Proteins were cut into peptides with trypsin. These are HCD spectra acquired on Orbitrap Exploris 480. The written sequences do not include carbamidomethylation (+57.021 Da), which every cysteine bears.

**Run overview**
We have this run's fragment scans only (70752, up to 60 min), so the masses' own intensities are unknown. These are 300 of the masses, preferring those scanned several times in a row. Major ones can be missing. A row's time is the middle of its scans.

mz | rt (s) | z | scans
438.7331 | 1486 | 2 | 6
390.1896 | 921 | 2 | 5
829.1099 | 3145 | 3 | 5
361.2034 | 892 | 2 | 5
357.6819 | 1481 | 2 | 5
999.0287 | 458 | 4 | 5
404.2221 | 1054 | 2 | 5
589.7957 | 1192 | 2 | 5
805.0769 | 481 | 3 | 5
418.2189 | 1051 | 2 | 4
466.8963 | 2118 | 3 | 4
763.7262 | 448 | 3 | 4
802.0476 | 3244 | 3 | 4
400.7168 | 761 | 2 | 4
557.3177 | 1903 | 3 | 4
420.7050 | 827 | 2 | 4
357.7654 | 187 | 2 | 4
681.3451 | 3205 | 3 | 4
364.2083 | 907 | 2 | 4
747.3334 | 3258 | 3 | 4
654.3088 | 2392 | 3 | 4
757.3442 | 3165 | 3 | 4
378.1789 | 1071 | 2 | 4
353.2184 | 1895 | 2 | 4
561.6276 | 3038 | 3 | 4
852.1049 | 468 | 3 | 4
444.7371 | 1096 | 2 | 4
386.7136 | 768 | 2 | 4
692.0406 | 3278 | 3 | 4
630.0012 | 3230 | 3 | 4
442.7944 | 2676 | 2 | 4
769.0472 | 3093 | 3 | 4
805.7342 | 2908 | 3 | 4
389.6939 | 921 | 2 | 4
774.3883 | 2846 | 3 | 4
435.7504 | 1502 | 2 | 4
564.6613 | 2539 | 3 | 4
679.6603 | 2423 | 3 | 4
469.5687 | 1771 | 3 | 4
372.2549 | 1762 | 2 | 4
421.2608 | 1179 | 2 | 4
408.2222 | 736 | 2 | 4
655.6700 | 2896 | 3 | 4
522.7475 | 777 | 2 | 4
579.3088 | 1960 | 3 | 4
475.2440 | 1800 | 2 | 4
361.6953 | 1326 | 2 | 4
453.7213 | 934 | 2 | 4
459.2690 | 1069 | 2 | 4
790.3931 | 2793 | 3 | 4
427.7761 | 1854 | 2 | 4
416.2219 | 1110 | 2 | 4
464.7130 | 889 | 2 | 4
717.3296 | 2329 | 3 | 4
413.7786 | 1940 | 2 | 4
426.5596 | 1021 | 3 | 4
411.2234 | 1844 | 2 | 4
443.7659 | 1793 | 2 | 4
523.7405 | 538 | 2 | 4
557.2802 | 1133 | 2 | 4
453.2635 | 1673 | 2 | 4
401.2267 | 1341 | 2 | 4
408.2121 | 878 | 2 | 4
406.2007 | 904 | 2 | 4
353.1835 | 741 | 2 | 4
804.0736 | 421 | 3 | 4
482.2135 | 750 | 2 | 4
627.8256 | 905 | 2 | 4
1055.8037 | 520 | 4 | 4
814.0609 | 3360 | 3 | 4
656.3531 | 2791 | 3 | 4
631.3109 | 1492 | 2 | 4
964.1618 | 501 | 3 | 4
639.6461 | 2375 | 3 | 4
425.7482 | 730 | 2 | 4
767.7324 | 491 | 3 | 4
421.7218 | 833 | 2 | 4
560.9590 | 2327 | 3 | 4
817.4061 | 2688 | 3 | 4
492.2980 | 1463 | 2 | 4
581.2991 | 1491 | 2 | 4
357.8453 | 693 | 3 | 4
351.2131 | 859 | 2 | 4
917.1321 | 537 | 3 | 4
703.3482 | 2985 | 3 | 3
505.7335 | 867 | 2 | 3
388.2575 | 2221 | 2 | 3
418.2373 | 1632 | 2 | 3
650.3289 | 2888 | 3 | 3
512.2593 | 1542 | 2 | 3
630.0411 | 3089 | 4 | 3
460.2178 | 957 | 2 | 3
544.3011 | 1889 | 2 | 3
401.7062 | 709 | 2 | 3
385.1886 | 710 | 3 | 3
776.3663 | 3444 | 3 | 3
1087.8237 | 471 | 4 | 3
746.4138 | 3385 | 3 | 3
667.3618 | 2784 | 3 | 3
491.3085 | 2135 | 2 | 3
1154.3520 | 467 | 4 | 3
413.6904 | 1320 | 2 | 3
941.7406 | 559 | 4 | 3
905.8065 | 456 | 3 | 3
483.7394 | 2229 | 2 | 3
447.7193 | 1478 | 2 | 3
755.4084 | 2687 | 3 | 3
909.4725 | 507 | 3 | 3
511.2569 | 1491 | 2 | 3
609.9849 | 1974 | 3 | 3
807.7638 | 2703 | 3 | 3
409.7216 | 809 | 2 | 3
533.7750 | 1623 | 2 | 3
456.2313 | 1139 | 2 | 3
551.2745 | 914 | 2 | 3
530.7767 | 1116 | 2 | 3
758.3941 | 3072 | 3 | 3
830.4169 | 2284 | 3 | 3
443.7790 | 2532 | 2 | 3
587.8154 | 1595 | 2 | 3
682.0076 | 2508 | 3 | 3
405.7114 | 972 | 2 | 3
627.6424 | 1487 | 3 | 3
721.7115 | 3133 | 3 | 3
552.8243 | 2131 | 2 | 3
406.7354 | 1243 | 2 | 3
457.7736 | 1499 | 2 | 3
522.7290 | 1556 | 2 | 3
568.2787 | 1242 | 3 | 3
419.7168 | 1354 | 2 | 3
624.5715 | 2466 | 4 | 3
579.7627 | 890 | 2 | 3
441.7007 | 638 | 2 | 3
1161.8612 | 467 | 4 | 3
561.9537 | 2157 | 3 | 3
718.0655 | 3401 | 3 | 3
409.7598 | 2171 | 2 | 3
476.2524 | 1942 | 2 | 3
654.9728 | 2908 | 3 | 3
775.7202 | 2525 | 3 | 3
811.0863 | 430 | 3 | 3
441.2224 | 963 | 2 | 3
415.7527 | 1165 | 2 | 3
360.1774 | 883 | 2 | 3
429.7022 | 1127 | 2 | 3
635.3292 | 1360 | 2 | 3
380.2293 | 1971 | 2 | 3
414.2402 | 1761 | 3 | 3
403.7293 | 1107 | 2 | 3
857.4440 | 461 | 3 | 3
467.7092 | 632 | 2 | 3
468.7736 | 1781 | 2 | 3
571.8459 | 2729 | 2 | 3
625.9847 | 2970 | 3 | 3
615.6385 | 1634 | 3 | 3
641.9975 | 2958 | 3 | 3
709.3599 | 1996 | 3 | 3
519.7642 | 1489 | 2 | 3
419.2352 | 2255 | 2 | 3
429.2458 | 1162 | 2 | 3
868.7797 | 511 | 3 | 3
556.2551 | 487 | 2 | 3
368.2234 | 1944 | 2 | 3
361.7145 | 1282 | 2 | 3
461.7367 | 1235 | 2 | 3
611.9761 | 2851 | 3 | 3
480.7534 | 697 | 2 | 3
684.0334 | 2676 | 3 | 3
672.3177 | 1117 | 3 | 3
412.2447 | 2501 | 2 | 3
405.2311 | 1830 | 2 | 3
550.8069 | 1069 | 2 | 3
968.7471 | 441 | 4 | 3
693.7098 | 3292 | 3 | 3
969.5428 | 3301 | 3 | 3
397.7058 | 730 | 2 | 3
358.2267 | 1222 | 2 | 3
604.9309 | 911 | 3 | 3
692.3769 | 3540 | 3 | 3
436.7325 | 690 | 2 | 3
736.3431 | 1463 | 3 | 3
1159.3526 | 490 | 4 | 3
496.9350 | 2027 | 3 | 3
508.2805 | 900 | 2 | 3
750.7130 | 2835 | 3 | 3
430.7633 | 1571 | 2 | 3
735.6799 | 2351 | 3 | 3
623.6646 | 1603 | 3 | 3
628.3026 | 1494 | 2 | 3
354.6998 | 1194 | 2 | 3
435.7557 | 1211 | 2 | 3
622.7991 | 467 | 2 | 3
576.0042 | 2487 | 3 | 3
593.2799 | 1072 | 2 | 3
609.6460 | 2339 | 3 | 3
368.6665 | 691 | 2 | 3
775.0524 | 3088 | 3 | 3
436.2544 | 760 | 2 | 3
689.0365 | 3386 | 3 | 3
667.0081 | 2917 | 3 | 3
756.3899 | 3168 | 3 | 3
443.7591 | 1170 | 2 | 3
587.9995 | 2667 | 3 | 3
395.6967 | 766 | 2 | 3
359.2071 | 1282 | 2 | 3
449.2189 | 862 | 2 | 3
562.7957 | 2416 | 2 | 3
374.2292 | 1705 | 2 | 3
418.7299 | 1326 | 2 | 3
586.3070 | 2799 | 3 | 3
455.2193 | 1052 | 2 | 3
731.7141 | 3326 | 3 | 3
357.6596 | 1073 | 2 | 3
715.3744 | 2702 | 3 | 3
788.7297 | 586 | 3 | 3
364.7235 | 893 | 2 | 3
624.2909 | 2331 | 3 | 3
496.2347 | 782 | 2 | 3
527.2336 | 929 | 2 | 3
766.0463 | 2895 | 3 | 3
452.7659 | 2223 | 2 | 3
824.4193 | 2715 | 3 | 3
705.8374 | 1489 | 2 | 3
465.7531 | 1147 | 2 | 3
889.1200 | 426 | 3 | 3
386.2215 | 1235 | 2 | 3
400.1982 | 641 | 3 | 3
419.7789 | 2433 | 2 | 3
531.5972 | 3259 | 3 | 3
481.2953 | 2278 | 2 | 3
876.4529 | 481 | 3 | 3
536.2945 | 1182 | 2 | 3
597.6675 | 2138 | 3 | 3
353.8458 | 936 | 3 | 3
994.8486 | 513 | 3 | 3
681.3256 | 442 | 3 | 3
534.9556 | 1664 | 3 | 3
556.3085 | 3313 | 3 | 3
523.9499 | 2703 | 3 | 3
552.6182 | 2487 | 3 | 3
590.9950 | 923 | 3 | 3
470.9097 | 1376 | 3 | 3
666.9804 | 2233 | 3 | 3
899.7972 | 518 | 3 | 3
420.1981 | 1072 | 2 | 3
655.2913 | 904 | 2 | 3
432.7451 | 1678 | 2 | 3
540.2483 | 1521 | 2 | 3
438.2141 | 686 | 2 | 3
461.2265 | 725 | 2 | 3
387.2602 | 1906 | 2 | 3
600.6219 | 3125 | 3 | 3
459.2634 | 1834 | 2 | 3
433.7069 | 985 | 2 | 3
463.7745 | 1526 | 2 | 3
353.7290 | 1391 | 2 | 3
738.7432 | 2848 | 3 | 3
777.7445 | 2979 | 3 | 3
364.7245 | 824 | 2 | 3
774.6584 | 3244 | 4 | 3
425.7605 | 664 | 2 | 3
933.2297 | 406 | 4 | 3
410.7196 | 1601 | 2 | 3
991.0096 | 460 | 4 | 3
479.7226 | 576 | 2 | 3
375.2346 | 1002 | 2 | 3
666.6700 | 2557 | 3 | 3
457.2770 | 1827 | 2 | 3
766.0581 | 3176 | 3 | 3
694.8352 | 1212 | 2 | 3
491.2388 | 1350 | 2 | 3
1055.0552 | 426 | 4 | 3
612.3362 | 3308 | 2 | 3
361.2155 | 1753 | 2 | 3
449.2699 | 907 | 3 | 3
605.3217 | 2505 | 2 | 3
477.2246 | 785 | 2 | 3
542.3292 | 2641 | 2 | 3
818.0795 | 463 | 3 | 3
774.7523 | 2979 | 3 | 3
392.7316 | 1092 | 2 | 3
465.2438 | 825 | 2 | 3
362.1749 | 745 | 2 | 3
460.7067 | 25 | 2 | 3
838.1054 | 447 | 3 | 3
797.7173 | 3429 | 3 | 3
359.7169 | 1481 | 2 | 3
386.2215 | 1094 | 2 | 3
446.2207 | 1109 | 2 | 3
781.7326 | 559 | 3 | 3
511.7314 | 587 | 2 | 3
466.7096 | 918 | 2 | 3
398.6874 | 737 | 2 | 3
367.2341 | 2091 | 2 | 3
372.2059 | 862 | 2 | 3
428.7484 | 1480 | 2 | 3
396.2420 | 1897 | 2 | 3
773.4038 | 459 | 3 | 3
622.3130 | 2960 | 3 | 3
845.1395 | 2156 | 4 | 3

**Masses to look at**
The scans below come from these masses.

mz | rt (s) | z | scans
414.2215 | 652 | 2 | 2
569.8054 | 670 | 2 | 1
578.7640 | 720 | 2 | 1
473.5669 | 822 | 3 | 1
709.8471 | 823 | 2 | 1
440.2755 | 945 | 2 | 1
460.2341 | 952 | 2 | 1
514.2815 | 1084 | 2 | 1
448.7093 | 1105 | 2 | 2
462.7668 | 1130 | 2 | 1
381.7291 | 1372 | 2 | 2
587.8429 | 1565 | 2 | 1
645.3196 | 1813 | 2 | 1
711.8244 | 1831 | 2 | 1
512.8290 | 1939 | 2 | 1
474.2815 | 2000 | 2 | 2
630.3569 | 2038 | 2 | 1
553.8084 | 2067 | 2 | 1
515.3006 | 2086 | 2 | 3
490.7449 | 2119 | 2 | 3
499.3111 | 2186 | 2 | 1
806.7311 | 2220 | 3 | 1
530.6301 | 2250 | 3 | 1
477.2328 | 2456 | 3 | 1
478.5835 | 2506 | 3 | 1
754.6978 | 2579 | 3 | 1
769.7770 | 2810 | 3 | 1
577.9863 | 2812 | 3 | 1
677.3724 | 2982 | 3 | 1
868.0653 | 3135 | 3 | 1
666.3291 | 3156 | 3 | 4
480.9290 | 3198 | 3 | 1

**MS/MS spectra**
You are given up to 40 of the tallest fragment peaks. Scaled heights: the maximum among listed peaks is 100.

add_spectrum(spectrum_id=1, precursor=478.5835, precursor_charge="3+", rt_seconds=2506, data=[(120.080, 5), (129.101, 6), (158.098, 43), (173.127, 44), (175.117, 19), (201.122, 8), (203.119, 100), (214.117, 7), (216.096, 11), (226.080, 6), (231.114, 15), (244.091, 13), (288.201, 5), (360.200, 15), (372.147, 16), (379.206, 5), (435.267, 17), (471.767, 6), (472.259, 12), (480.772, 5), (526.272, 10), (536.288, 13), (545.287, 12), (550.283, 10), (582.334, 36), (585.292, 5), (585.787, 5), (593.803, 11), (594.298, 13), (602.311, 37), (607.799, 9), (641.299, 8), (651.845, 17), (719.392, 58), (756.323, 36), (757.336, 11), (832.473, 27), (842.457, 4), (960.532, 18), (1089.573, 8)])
Proposed sequence: MVNEQLHFFLR (confidence 99%)
Fragment annotation: 120.080 immonium F; 175.117 y1; 203.119 a2; 214.117 internal-VN; 216.096 internal-NE-28; 226.080 internal-NE-18; 231.114 b2; 244.091 internal-NE; 288.201 y2; 360.200 y5(2+); 372.147 internal-NEQ; 379.206 internal-QLH; 435.267 y3; 472.259 y7-17(2+); 480.772 y7(2+); 526.272 internal-QLHF; 536.288 y8-18(2+); 545.287 y8(2+); 582.334 y4; 593.803 y9-17(2+); 602.311 y9(2+); 651.845 y10(2+); 719.392 y5; 832.473 y6; 960.532 y7; 1089.573 y8

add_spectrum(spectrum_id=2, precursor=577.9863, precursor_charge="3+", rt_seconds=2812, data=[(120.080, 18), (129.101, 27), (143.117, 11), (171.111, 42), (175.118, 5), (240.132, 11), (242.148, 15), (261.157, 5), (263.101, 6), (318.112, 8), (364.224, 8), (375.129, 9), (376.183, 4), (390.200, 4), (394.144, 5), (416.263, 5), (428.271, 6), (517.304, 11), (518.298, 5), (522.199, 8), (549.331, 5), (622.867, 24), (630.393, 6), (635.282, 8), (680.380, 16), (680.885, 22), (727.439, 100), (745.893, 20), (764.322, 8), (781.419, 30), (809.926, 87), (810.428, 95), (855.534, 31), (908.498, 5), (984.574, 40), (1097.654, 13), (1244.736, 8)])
Proposed sequence: IGAMDFLEKPITLQR (confidence 99%)
Fragment annotation: 120.080 immonium F; 143.117 a2; 171.111 b2; 175.118 y1; 242.148 b3; 261.157 internal-FL; 263.101 internal-DF; 318.112 internal-AMD; 364.224 y6(2+); 375.129 internal-GAMD; 376.183 internal-DFL; 390.200 internal-FLE; 416.263 y3; 428.271 y7(2+); 517.304 y4; 549.331 y9(2+); 622.867 y10(2+); 630.393 y5; 635.282 b6; 680.380 y11(2+); 680.885 y11(2+) isotope; 727.439 y6; 745.893 y12(2+); 781.419 y13(2+); 809.926 y14(2+); 810.428 y14(2+) isotope; 855.534 y7; 984.574 y8; 1097.654 y9; 1244.736 y10

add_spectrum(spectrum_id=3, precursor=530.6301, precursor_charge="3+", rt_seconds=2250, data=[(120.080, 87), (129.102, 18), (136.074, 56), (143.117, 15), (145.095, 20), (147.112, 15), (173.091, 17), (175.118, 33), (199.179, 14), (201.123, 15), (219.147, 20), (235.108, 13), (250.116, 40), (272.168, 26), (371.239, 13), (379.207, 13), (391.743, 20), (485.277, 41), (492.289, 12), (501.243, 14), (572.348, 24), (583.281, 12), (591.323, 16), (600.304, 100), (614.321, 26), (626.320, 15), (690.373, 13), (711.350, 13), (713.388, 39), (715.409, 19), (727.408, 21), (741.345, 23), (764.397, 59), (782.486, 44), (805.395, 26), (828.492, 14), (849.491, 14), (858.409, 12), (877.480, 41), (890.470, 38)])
Proposed sequence: GLAHITGGGLLDNVPR (confidence 99%)
Fragment annotation: 143.117 a2; 175.118 y1; 272.168 y2; 371.239 y3; 379.207 b4; 485.277 y4; 492.289 b5; 583.281 y5-17; 600.304 y5; 713.388 y6; 764.397 b9; 849.491 a10; 877.480 b10

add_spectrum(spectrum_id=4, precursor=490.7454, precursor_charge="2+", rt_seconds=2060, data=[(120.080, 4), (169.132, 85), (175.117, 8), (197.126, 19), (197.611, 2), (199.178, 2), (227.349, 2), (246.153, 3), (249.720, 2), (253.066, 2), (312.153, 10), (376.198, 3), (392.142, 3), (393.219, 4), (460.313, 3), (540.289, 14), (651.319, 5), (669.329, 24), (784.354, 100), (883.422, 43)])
Proposed sequence: PVDEFFAR (confidence 99%)
Fragment annotation: 120.080 immonium F; 169.132 a2; 175.117 y1; 197.126 b2; 246.153 y2; 312.153 b3; 376.198 y3-17; 392.142 internal-DEF; 393.219 y3; 540.289 y4; 651.319 y5-18; 669.329 y5; 784.354 y6; 883.422 y7

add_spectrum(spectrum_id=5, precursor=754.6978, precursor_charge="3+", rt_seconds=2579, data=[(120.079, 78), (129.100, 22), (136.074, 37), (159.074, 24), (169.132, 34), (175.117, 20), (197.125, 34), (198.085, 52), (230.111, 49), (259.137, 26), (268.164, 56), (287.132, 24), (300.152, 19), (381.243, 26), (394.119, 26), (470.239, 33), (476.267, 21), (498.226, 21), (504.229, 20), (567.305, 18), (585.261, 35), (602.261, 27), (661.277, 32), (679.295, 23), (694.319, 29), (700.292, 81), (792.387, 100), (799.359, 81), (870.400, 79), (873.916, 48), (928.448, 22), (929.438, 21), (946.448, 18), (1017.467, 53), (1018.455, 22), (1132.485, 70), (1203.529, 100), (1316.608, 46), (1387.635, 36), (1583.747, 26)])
Proposed sequence: GTGATQYPVAIADFAVDDTHGR (confidence 99%)
Fragment annotation: 120.079 immonium F; 136.074 immonium Y; 159.074 b2; 169.132 internal-PV-28; 175.117 y1; 197.125 internal-PV; 198.085 b3-18; 230.111 internal-TQ; 259.137 a4; 268.164 internal-PVA; 287.132 b4; 300.152 internal-IAD; 381.243 internal-PVAI; 470.239 y4; 498.226 b6-18; 567.305 internal-PVAIAD; 585.261 y5; 602.261 y11(2+); 661.277 b7-18; 679.295 b7; 694.319 y13(2+); 700.292 y6; 792.387 y15(2+); 799.359 y7; 870.400 y8; 873.916 y16(2+); 928.448 b10-18; 929.438 b10-17; 946.448 b10; 1017.467 y9; 1132.485 y10; 1203.529 y11; 1316.608 y12; 1387.635 y13; 1583.747 y15

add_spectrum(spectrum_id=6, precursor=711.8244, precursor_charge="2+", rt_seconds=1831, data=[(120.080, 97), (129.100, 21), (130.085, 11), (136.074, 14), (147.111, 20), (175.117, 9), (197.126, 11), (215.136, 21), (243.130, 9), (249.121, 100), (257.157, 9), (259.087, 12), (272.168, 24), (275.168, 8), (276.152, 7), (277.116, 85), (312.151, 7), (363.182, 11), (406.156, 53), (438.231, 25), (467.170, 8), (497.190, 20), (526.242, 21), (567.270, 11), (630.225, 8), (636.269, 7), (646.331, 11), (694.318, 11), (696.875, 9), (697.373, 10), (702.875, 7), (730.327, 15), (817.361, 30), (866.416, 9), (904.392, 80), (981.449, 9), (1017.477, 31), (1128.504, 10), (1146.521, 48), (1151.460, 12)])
Proposed sequence: FEELSSYEYQK (confidence 99%)
Fragment annotation: 120.080 immonium F; 129.100 y1-18; 130.085 y1-17; 136.074 immonium Y; 147.111 y1; 215.136 internal-EL-28; 243.130 internal-EL; 249.121 a2; 257.157 y2-18; 259.087 internal-EE; 275.168 y2; 277.116 b2; 406.156 b3; 438.231 y3; 467.170 internal-SSYE; 567.270 y4; 730.327 y5; 817.361 y6; 904.392 y7; 1017.477 y8; 1128.504 y9-18; 1146.521 y9

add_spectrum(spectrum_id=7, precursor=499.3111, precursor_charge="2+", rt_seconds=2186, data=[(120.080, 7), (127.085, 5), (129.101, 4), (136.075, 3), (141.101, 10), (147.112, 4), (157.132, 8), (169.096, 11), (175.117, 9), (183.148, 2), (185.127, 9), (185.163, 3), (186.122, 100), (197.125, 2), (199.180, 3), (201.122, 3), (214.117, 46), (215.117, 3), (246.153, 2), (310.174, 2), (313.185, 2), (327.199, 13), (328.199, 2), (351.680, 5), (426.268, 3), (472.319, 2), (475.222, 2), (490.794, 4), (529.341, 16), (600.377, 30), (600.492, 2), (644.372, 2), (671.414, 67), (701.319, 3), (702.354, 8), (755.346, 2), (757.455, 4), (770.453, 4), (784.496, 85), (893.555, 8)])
Proposed sequence: NVIAAGLLAR (confidence 99%)
Fragment annotation: 157.132 internal-IA-28; 175.117 y1; 185.127 internal-IA; 186.122 a2; 214.117 b2; 246.153 y2; 310.174 b3-17; 313.185 internal-IAAG; 327.199 b3; 472.319 y4; 490.794 parent-17(2+); 529.341 y5; 600.377 y6; 671.414 y7; 784.496 y8

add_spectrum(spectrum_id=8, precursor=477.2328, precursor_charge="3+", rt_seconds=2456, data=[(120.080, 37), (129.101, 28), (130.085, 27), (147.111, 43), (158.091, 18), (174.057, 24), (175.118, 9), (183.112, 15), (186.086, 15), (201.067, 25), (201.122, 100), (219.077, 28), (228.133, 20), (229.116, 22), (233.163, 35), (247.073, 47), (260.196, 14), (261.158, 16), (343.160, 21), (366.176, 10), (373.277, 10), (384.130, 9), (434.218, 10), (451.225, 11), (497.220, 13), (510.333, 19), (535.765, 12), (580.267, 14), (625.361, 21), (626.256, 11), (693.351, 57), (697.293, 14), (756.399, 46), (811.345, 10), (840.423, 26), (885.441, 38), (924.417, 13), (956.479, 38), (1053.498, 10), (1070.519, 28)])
Proposed sequence: MDLNAEMDHLIK (confidence 99%)
Fragment annotation: 129.101 y1-18; 130.085 y1-17; 147.111 y1; 158.091 internal-NA-28; 186.086 internal-NA; 201.122 internal-DL-28; 219.077 a2; 228.133 internal-LN; 229.116 internal-DL; 247.073 b2; 260.196 y2; 343.160 internal-DLN; 366.176 internal-DHL; 373.277 y3; 384.130 internal-MDH; 434.218 y7-18(2+); 510.333 y4; 535.765 y9(2+); 625.361 y5; 756.399 y6; 885.441 y7; 956.479 y8; 1053.498 y9-17; 1070.519 y9

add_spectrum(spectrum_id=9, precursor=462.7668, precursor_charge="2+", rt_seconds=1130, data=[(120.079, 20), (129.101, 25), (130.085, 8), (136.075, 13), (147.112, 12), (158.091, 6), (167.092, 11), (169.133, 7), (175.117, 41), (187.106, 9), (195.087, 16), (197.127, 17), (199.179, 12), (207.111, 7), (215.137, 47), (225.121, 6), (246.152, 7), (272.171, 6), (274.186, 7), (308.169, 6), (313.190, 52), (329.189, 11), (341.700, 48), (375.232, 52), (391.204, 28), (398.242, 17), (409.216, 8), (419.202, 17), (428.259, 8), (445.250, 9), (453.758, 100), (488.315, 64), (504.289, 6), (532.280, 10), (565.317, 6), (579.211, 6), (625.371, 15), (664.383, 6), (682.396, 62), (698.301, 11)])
Proposed sequence: ELGHLTVR (confidence 99%)
Fragment annotation: 158.091 y1-17; 167.092 internal-GH-28; 175.117 y1; 195.087 internal-GH; 215.137 a2; 225.121 b2-18; 274.186 y2; 308.169 internal-LGH; 313.190 y5(2+); 341.700 y6(2+); 375.232 y3; 398.242 y7(2+); 409.216 internal-GHLT; 419.202 b4-18; 453.758 parent-18(2+); 488.315 y4; 532.280 b5-18; 625.371 y5; 664.383 y6-18; 682.396 y6

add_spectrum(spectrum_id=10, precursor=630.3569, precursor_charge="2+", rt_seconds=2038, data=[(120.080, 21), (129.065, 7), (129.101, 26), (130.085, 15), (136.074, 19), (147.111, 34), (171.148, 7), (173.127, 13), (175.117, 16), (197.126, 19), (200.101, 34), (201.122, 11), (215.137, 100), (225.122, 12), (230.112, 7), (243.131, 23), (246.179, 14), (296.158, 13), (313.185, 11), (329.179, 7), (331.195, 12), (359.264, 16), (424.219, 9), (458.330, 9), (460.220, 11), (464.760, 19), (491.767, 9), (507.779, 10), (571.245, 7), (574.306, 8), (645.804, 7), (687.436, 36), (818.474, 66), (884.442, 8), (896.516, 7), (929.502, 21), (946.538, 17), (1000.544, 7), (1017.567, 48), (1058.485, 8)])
Proposed sequence: EIAQMTQVIVK (confidence 99%)
Fragment annotation: 129.101 y1-18; 130.085 y1-17; 147.111 y1; 200.101 internal-AQ; 215.137 a2; 225.122 b2-18; 230.112 internal-TQ; 243.131 b2; 246.179 y2; 296.158 b3-18; 313.185 internal-IAQ; 329.179 internal-TQV; 359.264 y3; 424.219 b4-18; 458.330 y4; 460.220 internal-MTQV; 464.760 y8-18(2+); 687.436 y6; 818.474 y7; 929.502 y8-17; 946.538 y8; 1000.544 y9-17; 1017.567 y9

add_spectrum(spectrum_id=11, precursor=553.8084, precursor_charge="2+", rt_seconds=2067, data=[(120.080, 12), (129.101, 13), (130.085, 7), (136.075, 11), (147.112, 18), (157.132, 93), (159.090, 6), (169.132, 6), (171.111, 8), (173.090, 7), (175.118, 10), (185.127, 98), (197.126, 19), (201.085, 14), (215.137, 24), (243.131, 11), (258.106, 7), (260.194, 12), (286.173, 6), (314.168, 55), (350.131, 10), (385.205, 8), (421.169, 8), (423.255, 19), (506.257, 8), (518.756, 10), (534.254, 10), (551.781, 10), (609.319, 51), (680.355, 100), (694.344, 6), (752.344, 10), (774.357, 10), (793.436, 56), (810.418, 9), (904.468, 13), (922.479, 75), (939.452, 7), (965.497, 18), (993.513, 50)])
Proposed sequence: LAEIAGEYLK (confidence 99%)
Fragment annotation: 129.101 y1-18; 130.085 y1-17; 136.075 immonium Y; 147.112 y1; 157.132 a2; 173.090 internal-AE-28; 185.127 b2; 201.085 internal-AE; 215.137 internal-EI-28; 243.131 internal-EI; 258.106 internal-AGE; 260.194 y2; 286.173 a3; 314.168 b3; 350.131 internal-GEY; 385.205 internal-AEIA; 421.169 internal-AGEY; 423.255 y3; 609.319 y5; 680.355 y6; 793.436 y7; 904.468 y8-18; 922.479 y8; 993.513 y9

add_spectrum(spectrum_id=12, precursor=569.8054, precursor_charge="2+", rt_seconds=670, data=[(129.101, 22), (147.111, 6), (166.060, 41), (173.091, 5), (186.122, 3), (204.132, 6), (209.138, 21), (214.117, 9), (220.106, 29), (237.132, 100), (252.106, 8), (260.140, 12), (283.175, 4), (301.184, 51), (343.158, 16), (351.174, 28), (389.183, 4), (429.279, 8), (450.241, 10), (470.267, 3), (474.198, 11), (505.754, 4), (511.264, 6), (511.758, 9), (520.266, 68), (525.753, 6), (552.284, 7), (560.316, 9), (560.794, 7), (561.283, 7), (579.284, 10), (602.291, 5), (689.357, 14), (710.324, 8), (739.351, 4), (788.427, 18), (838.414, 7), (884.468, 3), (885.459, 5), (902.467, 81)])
Proposed sequence: VHNVEMKPGK (confidence 99%)
Fragment annotation: 129.101 y1-18; 147.111 y1; 186.122 y2-18; 204.132 y2; 209.138 a2; 214.117 internal-NV; 237.132 b2; 252.106 internal-HN; 260.140 internal-MK; 283.175 y3-18; 301.184 y3; 343.158 internal-NVE; 351.174 b3; 389.183 internal-EMK; 429.279 y4; 450.241 b4; 474.198 internal-NVEM; 511.264 y9-18(2+); 511.758 y9-17(2+); 520.266 y9(2+); 560.316 y5; 560.794 parent-18(2+); 561.283 parent-17(2+); 579.284 b5; 689.357 y6; 710.324 b6; 788.427 y7; 838.414 b7; 902.467 y8

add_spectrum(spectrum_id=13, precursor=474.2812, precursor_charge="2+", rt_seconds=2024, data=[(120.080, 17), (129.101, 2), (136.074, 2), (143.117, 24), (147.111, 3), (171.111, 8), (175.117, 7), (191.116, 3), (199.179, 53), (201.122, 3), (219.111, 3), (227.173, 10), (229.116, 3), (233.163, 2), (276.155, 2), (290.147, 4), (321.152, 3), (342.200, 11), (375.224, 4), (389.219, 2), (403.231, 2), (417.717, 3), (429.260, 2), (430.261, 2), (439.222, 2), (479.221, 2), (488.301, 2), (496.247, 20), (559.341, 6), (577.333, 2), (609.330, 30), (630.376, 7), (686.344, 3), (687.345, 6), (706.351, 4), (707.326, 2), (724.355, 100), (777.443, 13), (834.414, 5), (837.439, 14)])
Proposed sequence: AVFAAIVEK (confidence 99%)
Fragment annotation: 120.080 immonium F; 129.101 y1-18; 143.117 a2; 147.111 y1; 171.111 b2; 276.155 y2; 290.147 internal-FAA; 342.200 internal-IVE; 375.224 y3; 389.219 b4; 403.231 internal-FAAI; 488.301 y4; 559.341 y5; 630.376 y6; 777.443 y7

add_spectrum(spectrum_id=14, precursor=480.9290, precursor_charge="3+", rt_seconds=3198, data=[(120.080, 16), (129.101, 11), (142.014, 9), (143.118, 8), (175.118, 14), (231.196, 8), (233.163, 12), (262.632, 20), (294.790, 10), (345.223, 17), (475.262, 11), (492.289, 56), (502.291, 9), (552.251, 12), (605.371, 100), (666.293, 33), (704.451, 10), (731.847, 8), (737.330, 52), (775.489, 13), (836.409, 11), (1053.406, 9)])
Proposed sequence: HDWLNAVLFAVR (confidence 99%)
Fragment annotation: 120.080 immonium F; 175.118 y1; 345.223 y3; 475.262 y4-17; 492.289 y4; 552.251 b4; 605.371 y5; 666.293 b5; 704.451 y6; 737.330 b6; 775.489 y7; 836.409 b7

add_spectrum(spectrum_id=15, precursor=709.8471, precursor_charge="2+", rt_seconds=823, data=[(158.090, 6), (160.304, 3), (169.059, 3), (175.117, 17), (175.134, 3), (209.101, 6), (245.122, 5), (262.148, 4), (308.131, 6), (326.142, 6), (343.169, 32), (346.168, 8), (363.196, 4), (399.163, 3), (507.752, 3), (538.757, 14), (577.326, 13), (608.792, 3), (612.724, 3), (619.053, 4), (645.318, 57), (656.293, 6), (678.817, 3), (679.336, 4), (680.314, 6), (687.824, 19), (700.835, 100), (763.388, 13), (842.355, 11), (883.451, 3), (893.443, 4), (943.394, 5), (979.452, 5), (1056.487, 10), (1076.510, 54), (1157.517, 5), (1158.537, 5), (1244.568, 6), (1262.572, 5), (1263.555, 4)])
Proposed sequence: EGRPSEGETLTSR (confidence 99%)
Fragment annotation: 158.090 y1-17; 169.059 b2-18; 175.117 y1; 245.122 y2-17; 262.148 y2; 326.142 b3-17; 343.169 b3; 346.168 y3-17; 363.196 y3; 538.757 y10(2+); 577.326 y5; 645.318 y12(2+); 656.293 b6; 700.835 parent-18(2+); 763.388 y7; 842.355 b8; 943.394 b9; 979.452 y9; 1056.487 b10; 1076.510 y10; 1157.517 b11; 1244.568 b12

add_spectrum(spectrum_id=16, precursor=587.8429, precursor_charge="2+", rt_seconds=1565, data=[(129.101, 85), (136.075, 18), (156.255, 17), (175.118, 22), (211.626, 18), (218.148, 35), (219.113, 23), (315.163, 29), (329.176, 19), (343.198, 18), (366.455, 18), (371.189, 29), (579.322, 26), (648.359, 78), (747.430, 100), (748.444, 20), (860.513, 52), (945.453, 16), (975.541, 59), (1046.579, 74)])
Proposed sequence: KADIVSVSSLR (confidence 99%)
Fragment annotation: 175.118 y1; 315.163 b3; 579.322 parent-17(2+); 648.359 y6; 747.430 y7; 860.513 y8; 975.541 y9; 1046.579 y10

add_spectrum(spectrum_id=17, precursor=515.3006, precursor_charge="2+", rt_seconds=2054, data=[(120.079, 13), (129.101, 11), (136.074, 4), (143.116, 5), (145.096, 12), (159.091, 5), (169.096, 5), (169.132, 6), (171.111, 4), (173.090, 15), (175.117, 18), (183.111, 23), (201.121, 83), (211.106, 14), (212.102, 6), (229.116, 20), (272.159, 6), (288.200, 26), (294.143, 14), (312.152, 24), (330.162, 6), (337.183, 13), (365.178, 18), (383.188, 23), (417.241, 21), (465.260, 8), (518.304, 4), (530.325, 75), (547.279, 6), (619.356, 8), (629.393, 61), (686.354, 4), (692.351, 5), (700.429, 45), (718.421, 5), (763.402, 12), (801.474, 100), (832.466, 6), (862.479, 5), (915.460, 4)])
Proposed sequence: EVTAVIELR (confidence 99%)
Fragment annotation: 143.116 internal-AV-28; 145.096 internal-TA-28; 171.111 internal-AV; 173.090 internal-TA; 175.117 y1; 201.121 a2; 211.106 b2-18; 229.116 b2; 272.159 internal-VTA; 288.200 y2; 312.152 b3-18; 330.162 b3; 383.188 b4-18; 417.241 y3; 530.325 y4; 629.393 y5; 700.429 y6; 801.474 y7

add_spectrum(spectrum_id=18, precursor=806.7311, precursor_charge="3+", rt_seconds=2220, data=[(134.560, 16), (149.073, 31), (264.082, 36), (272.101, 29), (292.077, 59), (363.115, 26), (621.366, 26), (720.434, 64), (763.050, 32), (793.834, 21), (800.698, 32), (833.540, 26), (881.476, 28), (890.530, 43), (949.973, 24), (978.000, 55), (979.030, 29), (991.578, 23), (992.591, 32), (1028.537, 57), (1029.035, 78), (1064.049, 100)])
Proposed sequence: MCATGHRPICQDTGIVTVFVR (confidence 90%)
Fragment annotation: 264.082 a2; 292.077 b2; 363.115 b3; 621.366 y5; 720.434 y6; 763.050 y20(3+); 833.540 y7; 890.530 y8; 978.000 y17(2+); 991.578 y9; 1028.537 y18(2+); 1029.035 y18(2+) isotope; 1064.049 y19(2+)

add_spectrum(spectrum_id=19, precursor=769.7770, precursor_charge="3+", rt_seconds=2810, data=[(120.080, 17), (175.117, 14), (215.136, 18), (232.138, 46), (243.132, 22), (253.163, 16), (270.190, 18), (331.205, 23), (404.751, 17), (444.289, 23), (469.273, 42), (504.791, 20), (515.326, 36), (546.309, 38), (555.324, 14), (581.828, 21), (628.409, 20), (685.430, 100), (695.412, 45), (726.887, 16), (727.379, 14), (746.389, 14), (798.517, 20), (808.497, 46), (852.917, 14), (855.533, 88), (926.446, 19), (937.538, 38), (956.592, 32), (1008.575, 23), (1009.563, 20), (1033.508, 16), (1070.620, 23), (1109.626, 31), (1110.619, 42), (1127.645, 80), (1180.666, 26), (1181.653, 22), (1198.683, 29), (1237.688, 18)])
Proposed sequence: LRPGGTIIEATAGNTGLGLALVGR (confidence 99%)
Fragment annotation: 175.117 y1; 215.136 internal-TI; 232.138 y2; 243.132 internal-IE; 253.163 b2-17; 270.190 b2; 331.205 y3; 404.751 b8(2+); 444.289 y4; 469.273 b9(2+); 504.791 b10(2+); 515.326 y5; 546.309 b11-18(2+); 581.828 b12-18(2+); 628.409 y6; 685.430 y7; 695.412 b7; 726.887 b15(2+); 746.389 b16-18(2+); 798.517 y8; 808.497 b8; 855.533 y9; 937.538 b9; 956.592 y10; 1008.575 b10; 1070.620 y11; 1109.626 b11; 1110.619 y12-17; 1127.645 y12; 1180.666 b12; 1181.653 y13-17; 1198.683 y13; 1237.688 b13

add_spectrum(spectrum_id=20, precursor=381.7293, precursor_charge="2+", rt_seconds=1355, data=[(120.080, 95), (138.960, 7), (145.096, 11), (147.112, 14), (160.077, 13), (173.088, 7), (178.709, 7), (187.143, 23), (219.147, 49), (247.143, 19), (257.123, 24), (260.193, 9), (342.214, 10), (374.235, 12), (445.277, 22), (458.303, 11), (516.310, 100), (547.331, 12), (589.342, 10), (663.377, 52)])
Proposed sequence: VFAANLK (confidence 99%)
Fragment annotation: 120.080 immonium F; 147.112 y1; 219.147 a2; 247.143 b2; 257.123 internal-AAN; 260.193 y2; 374.235 y3; 445.277 y4; 516.310 y5; 663.377 y6

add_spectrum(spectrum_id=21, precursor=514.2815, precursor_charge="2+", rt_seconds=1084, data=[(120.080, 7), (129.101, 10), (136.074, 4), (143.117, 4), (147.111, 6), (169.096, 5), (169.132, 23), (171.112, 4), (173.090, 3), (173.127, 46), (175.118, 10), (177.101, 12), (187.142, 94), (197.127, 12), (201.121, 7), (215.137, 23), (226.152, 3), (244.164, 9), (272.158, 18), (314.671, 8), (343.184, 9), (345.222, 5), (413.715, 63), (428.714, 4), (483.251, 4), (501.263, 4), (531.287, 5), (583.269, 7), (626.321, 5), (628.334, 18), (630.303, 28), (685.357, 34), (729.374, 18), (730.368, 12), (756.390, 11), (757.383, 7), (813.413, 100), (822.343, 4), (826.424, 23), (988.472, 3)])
Proposed sequence: TLGAGPGEVAR (confidence 99%)
Fragment annotation: 143.117 internal-LG-28; 171.112 internal-LG; 175.118 y1; 187.142 a2; 197.127 b2-18; 215.137 b2; 244.164 a3; 272.158 b3; 314.671 y6(2+); 343.184 y7(2+); 345.222 y3; 531.287 y5; 628.334 y6; 685.357 y7; 756.390 y8; 813.413 y9

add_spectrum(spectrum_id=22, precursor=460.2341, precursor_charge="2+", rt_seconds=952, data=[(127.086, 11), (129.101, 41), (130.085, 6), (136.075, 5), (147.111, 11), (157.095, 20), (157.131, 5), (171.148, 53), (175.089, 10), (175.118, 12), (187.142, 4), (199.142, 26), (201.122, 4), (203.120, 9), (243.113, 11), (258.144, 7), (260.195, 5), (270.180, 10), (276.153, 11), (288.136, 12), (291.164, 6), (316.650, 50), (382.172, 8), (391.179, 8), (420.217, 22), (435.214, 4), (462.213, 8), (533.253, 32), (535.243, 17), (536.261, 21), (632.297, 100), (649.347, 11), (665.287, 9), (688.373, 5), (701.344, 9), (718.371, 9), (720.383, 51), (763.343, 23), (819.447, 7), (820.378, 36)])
Proposed sequence: VGMVAADEK (confidence 90%)
Fragment annotation: 129.101 a2; 130.085 y1-17; 147.111 y1; 157.095 b2; 258.144 y2-18; 276.153 y2; 288.136 b3; 391.179 y3; 462.213 y4; 533.253 y5; 820.378 y8

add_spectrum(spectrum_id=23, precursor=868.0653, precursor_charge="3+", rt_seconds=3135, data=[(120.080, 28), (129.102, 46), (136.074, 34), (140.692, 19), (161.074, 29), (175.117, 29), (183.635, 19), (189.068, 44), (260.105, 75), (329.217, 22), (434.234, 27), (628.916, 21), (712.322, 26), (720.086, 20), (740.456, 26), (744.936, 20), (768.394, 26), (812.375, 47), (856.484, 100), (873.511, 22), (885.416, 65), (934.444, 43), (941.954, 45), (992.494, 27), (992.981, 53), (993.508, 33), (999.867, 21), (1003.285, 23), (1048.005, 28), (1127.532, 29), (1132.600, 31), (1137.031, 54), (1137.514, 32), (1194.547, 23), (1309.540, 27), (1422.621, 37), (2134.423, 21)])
Proposed sequence: GMAACQTLFSILDMEQEKDTGTR (confidence 90%)
Fragment annotation: 120.080 immonium F; 161.074 a2; 175.117 y1; 189.068 b2; 260.105 b3; 434.234 y4; 885.416 y15(2+); 934.444 y8; 941.954 y16(2+); 992.494 y17(2+); 1048.005 y18-17(2+); 1127.532 y19-18(2+); 1194.547 y10; 1309.540 y11; 1422.621 y12

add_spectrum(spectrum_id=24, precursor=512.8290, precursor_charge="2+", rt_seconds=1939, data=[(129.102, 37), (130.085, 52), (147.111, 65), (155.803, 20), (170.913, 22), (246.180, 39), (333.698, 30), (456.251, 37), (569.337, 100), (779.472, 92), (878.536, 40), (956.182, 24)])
Proposed sequence: RALDIPLVK (confidence 90%)
Fragment annotation: 129.102 y1-18; 130.085 y1-17; 147.111 y1; 246.180 y2; 333.698 b6(2+); 456.251 b4; 569.337 b5; 779.472 b7; 878.536 b8

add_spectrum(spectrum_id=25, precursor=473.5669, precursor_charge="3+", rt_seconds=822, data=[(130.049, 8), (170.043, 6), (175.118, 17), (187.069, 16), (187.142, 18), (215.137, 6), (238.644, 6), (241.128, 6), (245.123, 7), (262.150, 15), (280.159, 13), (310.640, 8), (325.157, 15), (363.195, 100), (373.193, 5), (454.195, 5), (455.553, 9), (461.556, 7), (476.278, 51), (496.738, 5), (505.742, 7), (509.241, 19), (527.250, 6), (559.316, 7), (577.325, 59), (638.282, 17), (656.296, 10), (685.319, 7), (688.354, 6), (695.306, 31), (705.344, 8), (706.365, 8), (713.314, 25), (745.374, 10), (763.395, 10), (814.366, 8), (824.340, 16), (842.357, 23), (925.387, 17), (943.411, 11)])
The same neutral mass as scan 15, at another charge and at about the same time. Recurring here: scan 15's b6, b8, b9, y1, y2, y3, y5 and y7.
Proposed sequence: EGRPSEGETLTSR (confidence 99%)
Fragment annotation: 175.118 y1; 187.069 b2; 187.142 internal-TL-28; 215.137 internal-TL; 238.644 y4(2+); 245.123 y2-17; 262.150 y2; 280.159 y5-18(2+); 325.157 b3-18; 363.195 y3; 373.193 y7-18(2+); 476.278 y4; 509.241 b5-18; 527.250 b5; 559.316 y5-18; 577.325 y5; 638.282 b6-18; 656.296 b6; 685.319 a7; 688.354 y6-18; 695.306 b7-18; 706.365 y6; 713.314 b7; 745.374 y7-18; 763.395 y7; 814.366 a8; 824.340 b8-18; 842.357 b8; 925.387 b9-18; 943.411 b9

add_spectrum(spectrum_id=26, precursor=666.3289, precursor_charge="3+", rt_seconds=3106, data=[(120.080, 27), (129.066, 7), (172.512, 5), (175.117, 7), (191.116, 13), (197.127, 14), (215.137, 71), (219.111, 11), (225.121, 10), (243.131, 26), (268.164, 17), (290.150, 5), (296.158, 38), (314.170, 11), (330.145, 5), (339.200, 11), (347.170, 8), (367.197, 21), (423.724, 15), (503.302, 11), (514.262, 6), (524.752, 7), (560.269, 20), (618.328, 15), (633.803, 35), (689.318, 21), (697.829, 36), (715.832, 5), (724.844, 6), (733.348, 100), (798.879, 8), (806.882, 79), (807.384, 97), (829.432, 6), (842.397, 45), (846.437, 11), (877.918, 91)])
Proposed sequence: ELAAFAQFASDLDDATRR (confidence 99%)
Fragment annotation: 120.080 immonium F; 175.117 y1; 191.116 internal-AF-28; 215.137 a2; 219.111 internal-AF; 225.121 b2-18; 243.131 b2; 290.150 internal-AAF; 296.158 b3-18; 314.170 b3; 347.170 internal-FAQ; 367.197 b4-18; 423.724 y7(2+); 503.302 y4; 514.262 b5-18; 524.752 y9(2+); 560.269 y10(2+); 618.328 y5; 633.803 y11(2+); 689.318 y12-17(2+); 697.829 y12(2+); 724.844 y13-17(2+); 733.348 y6; 806.882 y14(2+); 807.384 y14(2+) isotope; 842.397 y15(2+); 846.437 y7; 877.918 y16(2+)

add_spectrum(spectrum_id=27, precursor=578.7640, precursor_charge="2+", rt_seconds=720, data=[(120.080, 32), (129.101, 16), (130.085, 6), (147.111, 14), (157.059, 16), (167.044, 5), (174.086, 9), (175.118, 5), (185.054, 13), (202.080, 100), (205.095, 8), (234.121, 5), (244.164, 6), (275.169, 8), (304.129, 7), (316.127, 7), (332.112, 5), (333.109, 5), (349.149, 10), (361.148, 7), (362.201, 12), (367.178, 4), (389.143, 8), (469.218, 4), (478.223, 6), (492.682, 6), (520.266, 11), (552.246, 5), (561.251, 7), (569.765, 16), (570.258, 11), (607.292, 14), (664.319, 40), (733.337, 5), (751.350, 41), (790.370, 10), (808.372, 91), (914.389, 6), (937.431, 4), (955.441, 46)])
Proposed sequence: SNFGSGSSASGAK (confidence 99%)
Fragment annotation: 120.080 immonium F; 129.101 y1-18; 130.085 y1-17; 147.111 y1; 174.086 a2; 185.054 b2-17; 202.080 b2; 205.095 internal-FG; 275.169 y3; 349.149 b3; 362.201 y4; 367.178 y9-18(2+); 389.143 b4-17; 469.218 y11-18(2+); 478.223 y11(2+); 520.266 y6; 664.319 y8; 733.337 y9-18; 751.350 y9; 808.372 y10; 937.431 y11-18; 955.441 y11

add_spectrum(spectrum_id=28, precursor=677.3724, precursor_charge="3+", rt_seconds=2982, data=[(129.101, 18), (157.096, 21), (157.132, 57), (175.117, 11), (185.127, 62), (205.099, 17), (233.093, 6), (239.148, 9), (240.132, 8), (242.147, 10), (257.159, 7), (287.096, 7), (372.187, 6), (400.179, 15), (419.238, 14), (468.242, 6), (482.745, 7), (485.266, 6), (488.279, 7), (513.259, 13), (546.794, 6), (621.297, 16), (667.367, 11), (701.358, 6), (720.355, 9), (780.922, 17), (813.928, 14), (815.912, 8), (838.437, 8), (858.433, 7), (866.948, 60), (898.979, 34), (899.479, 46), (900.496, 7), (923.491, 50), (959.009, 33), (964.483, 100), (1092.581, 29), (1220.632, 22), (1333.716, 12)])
Proposed sequence: IAIGDNLLQKPFVSDLMR (confidence 99%)
Fragment annotation: 157.132 a2; 175.117 y1; 185.127 b2; 242.147 internal-LQ; 257.159 internal-QK; 287.096 internal-GDN; 400.179 internal-IGDN; 419.238 y3; 482.745 y8(2+); 546.794 y9(2+); 621.297 y5; 667.367 y11(2+); 780.922 y13(2+); 838.437 y14(2+); 858.433 y15-17(2+); 866.948 y15(2+); 923.491 y16(2+); 959.009 y17(2+); 964.483 y8; 1092.581 y9; 1220.632 y10; 1333.716 y11

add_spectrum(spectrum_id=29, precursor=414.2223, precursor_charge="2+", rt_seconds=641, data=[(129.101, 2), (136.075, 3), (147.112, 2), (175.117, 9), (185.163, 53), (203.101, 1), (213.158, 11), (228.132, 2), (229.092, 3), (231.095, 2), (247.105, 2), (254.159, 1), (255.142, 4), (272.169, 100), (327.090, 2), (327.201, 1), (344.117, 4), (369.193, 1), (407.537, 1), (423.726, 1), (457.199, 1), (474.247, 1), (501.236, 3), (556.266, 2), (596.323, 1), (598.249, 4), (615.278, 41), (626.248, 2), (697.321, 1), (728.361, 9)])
Proposed sequence: VINNDPR (confidence 98%)
Fragment annotation: 175.117 y1; 185.163 a2; 213.158 b2; 228.132 internal-IN; 229.092 internal-NN; 254.159 y2-18; 255.142 y2-17; 272.169 y2; 327.201 b3; 344.117 internal-NND; 457.199 internal-INND; 501.236 y4; 556.266 b5; 598.249 y5-17; 615.278 y5; 728.361 y6

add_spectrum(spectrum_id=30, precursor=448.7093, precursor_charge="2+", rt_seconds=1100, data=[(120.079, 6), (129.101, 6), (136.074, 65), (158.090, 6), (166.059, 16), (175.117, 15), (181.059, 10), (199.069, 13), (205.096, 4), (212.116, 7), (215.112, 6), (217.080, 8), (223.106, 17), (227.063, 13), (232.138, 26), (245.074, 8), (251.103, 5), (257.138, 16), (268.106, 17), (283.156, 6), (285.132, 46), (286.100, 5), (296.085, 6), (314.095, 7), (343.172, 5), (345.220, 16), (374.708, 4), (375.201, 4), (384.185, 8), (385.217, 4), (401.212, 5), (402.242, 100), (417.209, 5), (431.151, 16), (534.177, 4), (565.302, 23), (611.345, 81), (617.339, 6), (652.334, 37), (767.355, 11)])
Proposed sequence: unassigned

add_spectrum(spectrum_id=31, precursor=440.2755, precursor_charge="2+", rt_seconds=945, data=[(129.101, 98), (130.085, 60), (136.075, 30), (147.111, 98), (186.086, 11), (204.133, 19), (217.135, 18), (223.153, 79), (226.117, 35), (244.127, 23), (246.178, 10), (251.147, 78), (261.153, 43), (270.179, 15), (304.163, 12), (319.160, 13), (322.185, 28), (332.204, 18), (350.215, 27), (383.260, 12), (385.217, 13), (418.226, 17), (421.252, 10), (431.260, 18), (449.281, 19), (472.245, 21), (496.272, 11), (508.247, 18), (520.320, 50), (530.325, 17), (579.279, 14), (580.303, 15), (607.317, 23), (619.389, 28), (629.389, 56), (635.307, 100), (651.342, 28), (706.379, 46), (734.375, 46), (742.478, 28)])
Proposed sequence: HIVVAVNK (confidence 60%); alternatively HLVVAVNK (confidence 40%)
Fragment annotation for the first candidate: 129.101 y1-18; 130.085 y1-17; 147.111 y1; 223.153 a2; 244.127 y2-17; 251.147 b2; 261.153 y2; 270.179 internal-VVA; 332.204 b3-18; 350.215 b3; 383.260 internal-IVVA; 431.260 y4; 449.281 b4; 520.320 b5; 530.325 y5; 619.389 b6; 629.389 y6; 742.478 y7

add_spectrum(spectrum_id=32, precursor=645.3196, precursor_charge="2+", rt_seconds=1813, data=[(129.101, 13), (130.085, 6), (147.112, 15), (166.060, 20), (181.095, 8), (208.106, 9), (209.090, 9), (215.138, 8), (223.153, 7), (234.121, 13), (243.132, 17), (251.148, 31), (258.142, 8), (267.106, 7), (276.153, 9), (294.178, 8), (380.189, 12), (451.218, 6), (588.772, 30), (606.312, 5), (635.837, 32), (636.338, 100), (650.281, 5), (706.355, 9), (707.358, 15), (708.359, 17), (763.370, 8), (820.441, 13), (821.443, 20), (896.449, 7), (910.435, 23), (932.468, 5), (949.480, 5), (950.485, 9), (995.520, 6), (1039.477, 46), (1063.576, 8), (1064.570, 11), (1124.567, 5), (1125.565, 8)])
Proposed sequence: IHEFLQEMSR (confidence 99%)
Fragment annotation: 223.153 a2; 251.148 b2; 380.189 b3; 588.772 y9(2+); 650.281 y5; 763.370 y6; 910.435 y7; 1039.477 y8

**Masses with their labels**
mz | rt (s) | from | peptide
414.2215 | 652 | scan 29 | VINNDPR
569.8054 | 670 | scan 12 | VHNVEMKPGK
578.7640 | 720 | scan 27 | SNFGSGSSASGAK
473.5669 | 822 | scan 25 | EGRPSEGETLTSR
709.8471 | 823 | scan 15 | EGRPSEGETLTSR
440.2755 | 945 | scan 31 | HIVVAVNK (I or L uncertain)
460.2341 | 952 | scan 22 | VGMVAADEK
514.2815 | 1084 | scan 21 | TLGAGPGEVAR
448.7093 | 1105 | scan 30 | no label
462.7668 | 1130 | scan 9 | ELGHLTVR
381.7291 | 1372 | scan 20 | VFAANLK
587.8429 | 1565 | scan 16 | KADIVSVSSLR
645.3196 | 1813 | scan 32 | IHEFLQEMSR
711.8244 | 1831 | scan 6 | FEELSSYEYQK
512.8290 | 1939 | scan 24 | RALDIPLVK
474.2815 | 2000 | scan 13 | AVFAAIVEK
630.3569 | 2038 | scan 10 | EIAQMTQVIVK
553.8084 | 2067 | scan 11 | LAEIAGEYLK
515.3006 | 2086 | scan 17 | EVTAVIELR
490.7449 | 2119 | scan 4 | PVDEFFAR
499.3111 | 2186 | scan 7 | NVIAAGLLAR
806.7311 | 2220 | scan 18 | MCATGHRPICQDTGIVTVFVR
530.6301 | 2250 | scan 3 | GLAHITGGGLLDNVPR
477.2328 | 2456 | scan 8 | MDLNAEMDHLIK
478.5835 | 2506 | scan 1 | MVNEQLHFFLR
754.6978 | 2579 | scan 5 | GTGATQYPVAIADFAVDDTHGR
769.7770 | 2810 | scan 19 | LRPGGTIIEATAGNTGLGLALVGR
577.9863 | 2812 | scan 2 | IGAMDFLEKPITLQR
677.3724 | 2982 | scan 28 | IAIGDNLLQKPFVSDLMR
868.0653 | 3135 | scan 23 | GMAACQTLFSILDMEQEKDTGTR
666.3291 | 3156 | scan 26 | ELAAFAQFASDLDDATRR
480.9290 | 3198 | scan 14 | HDWLNAVLFAVR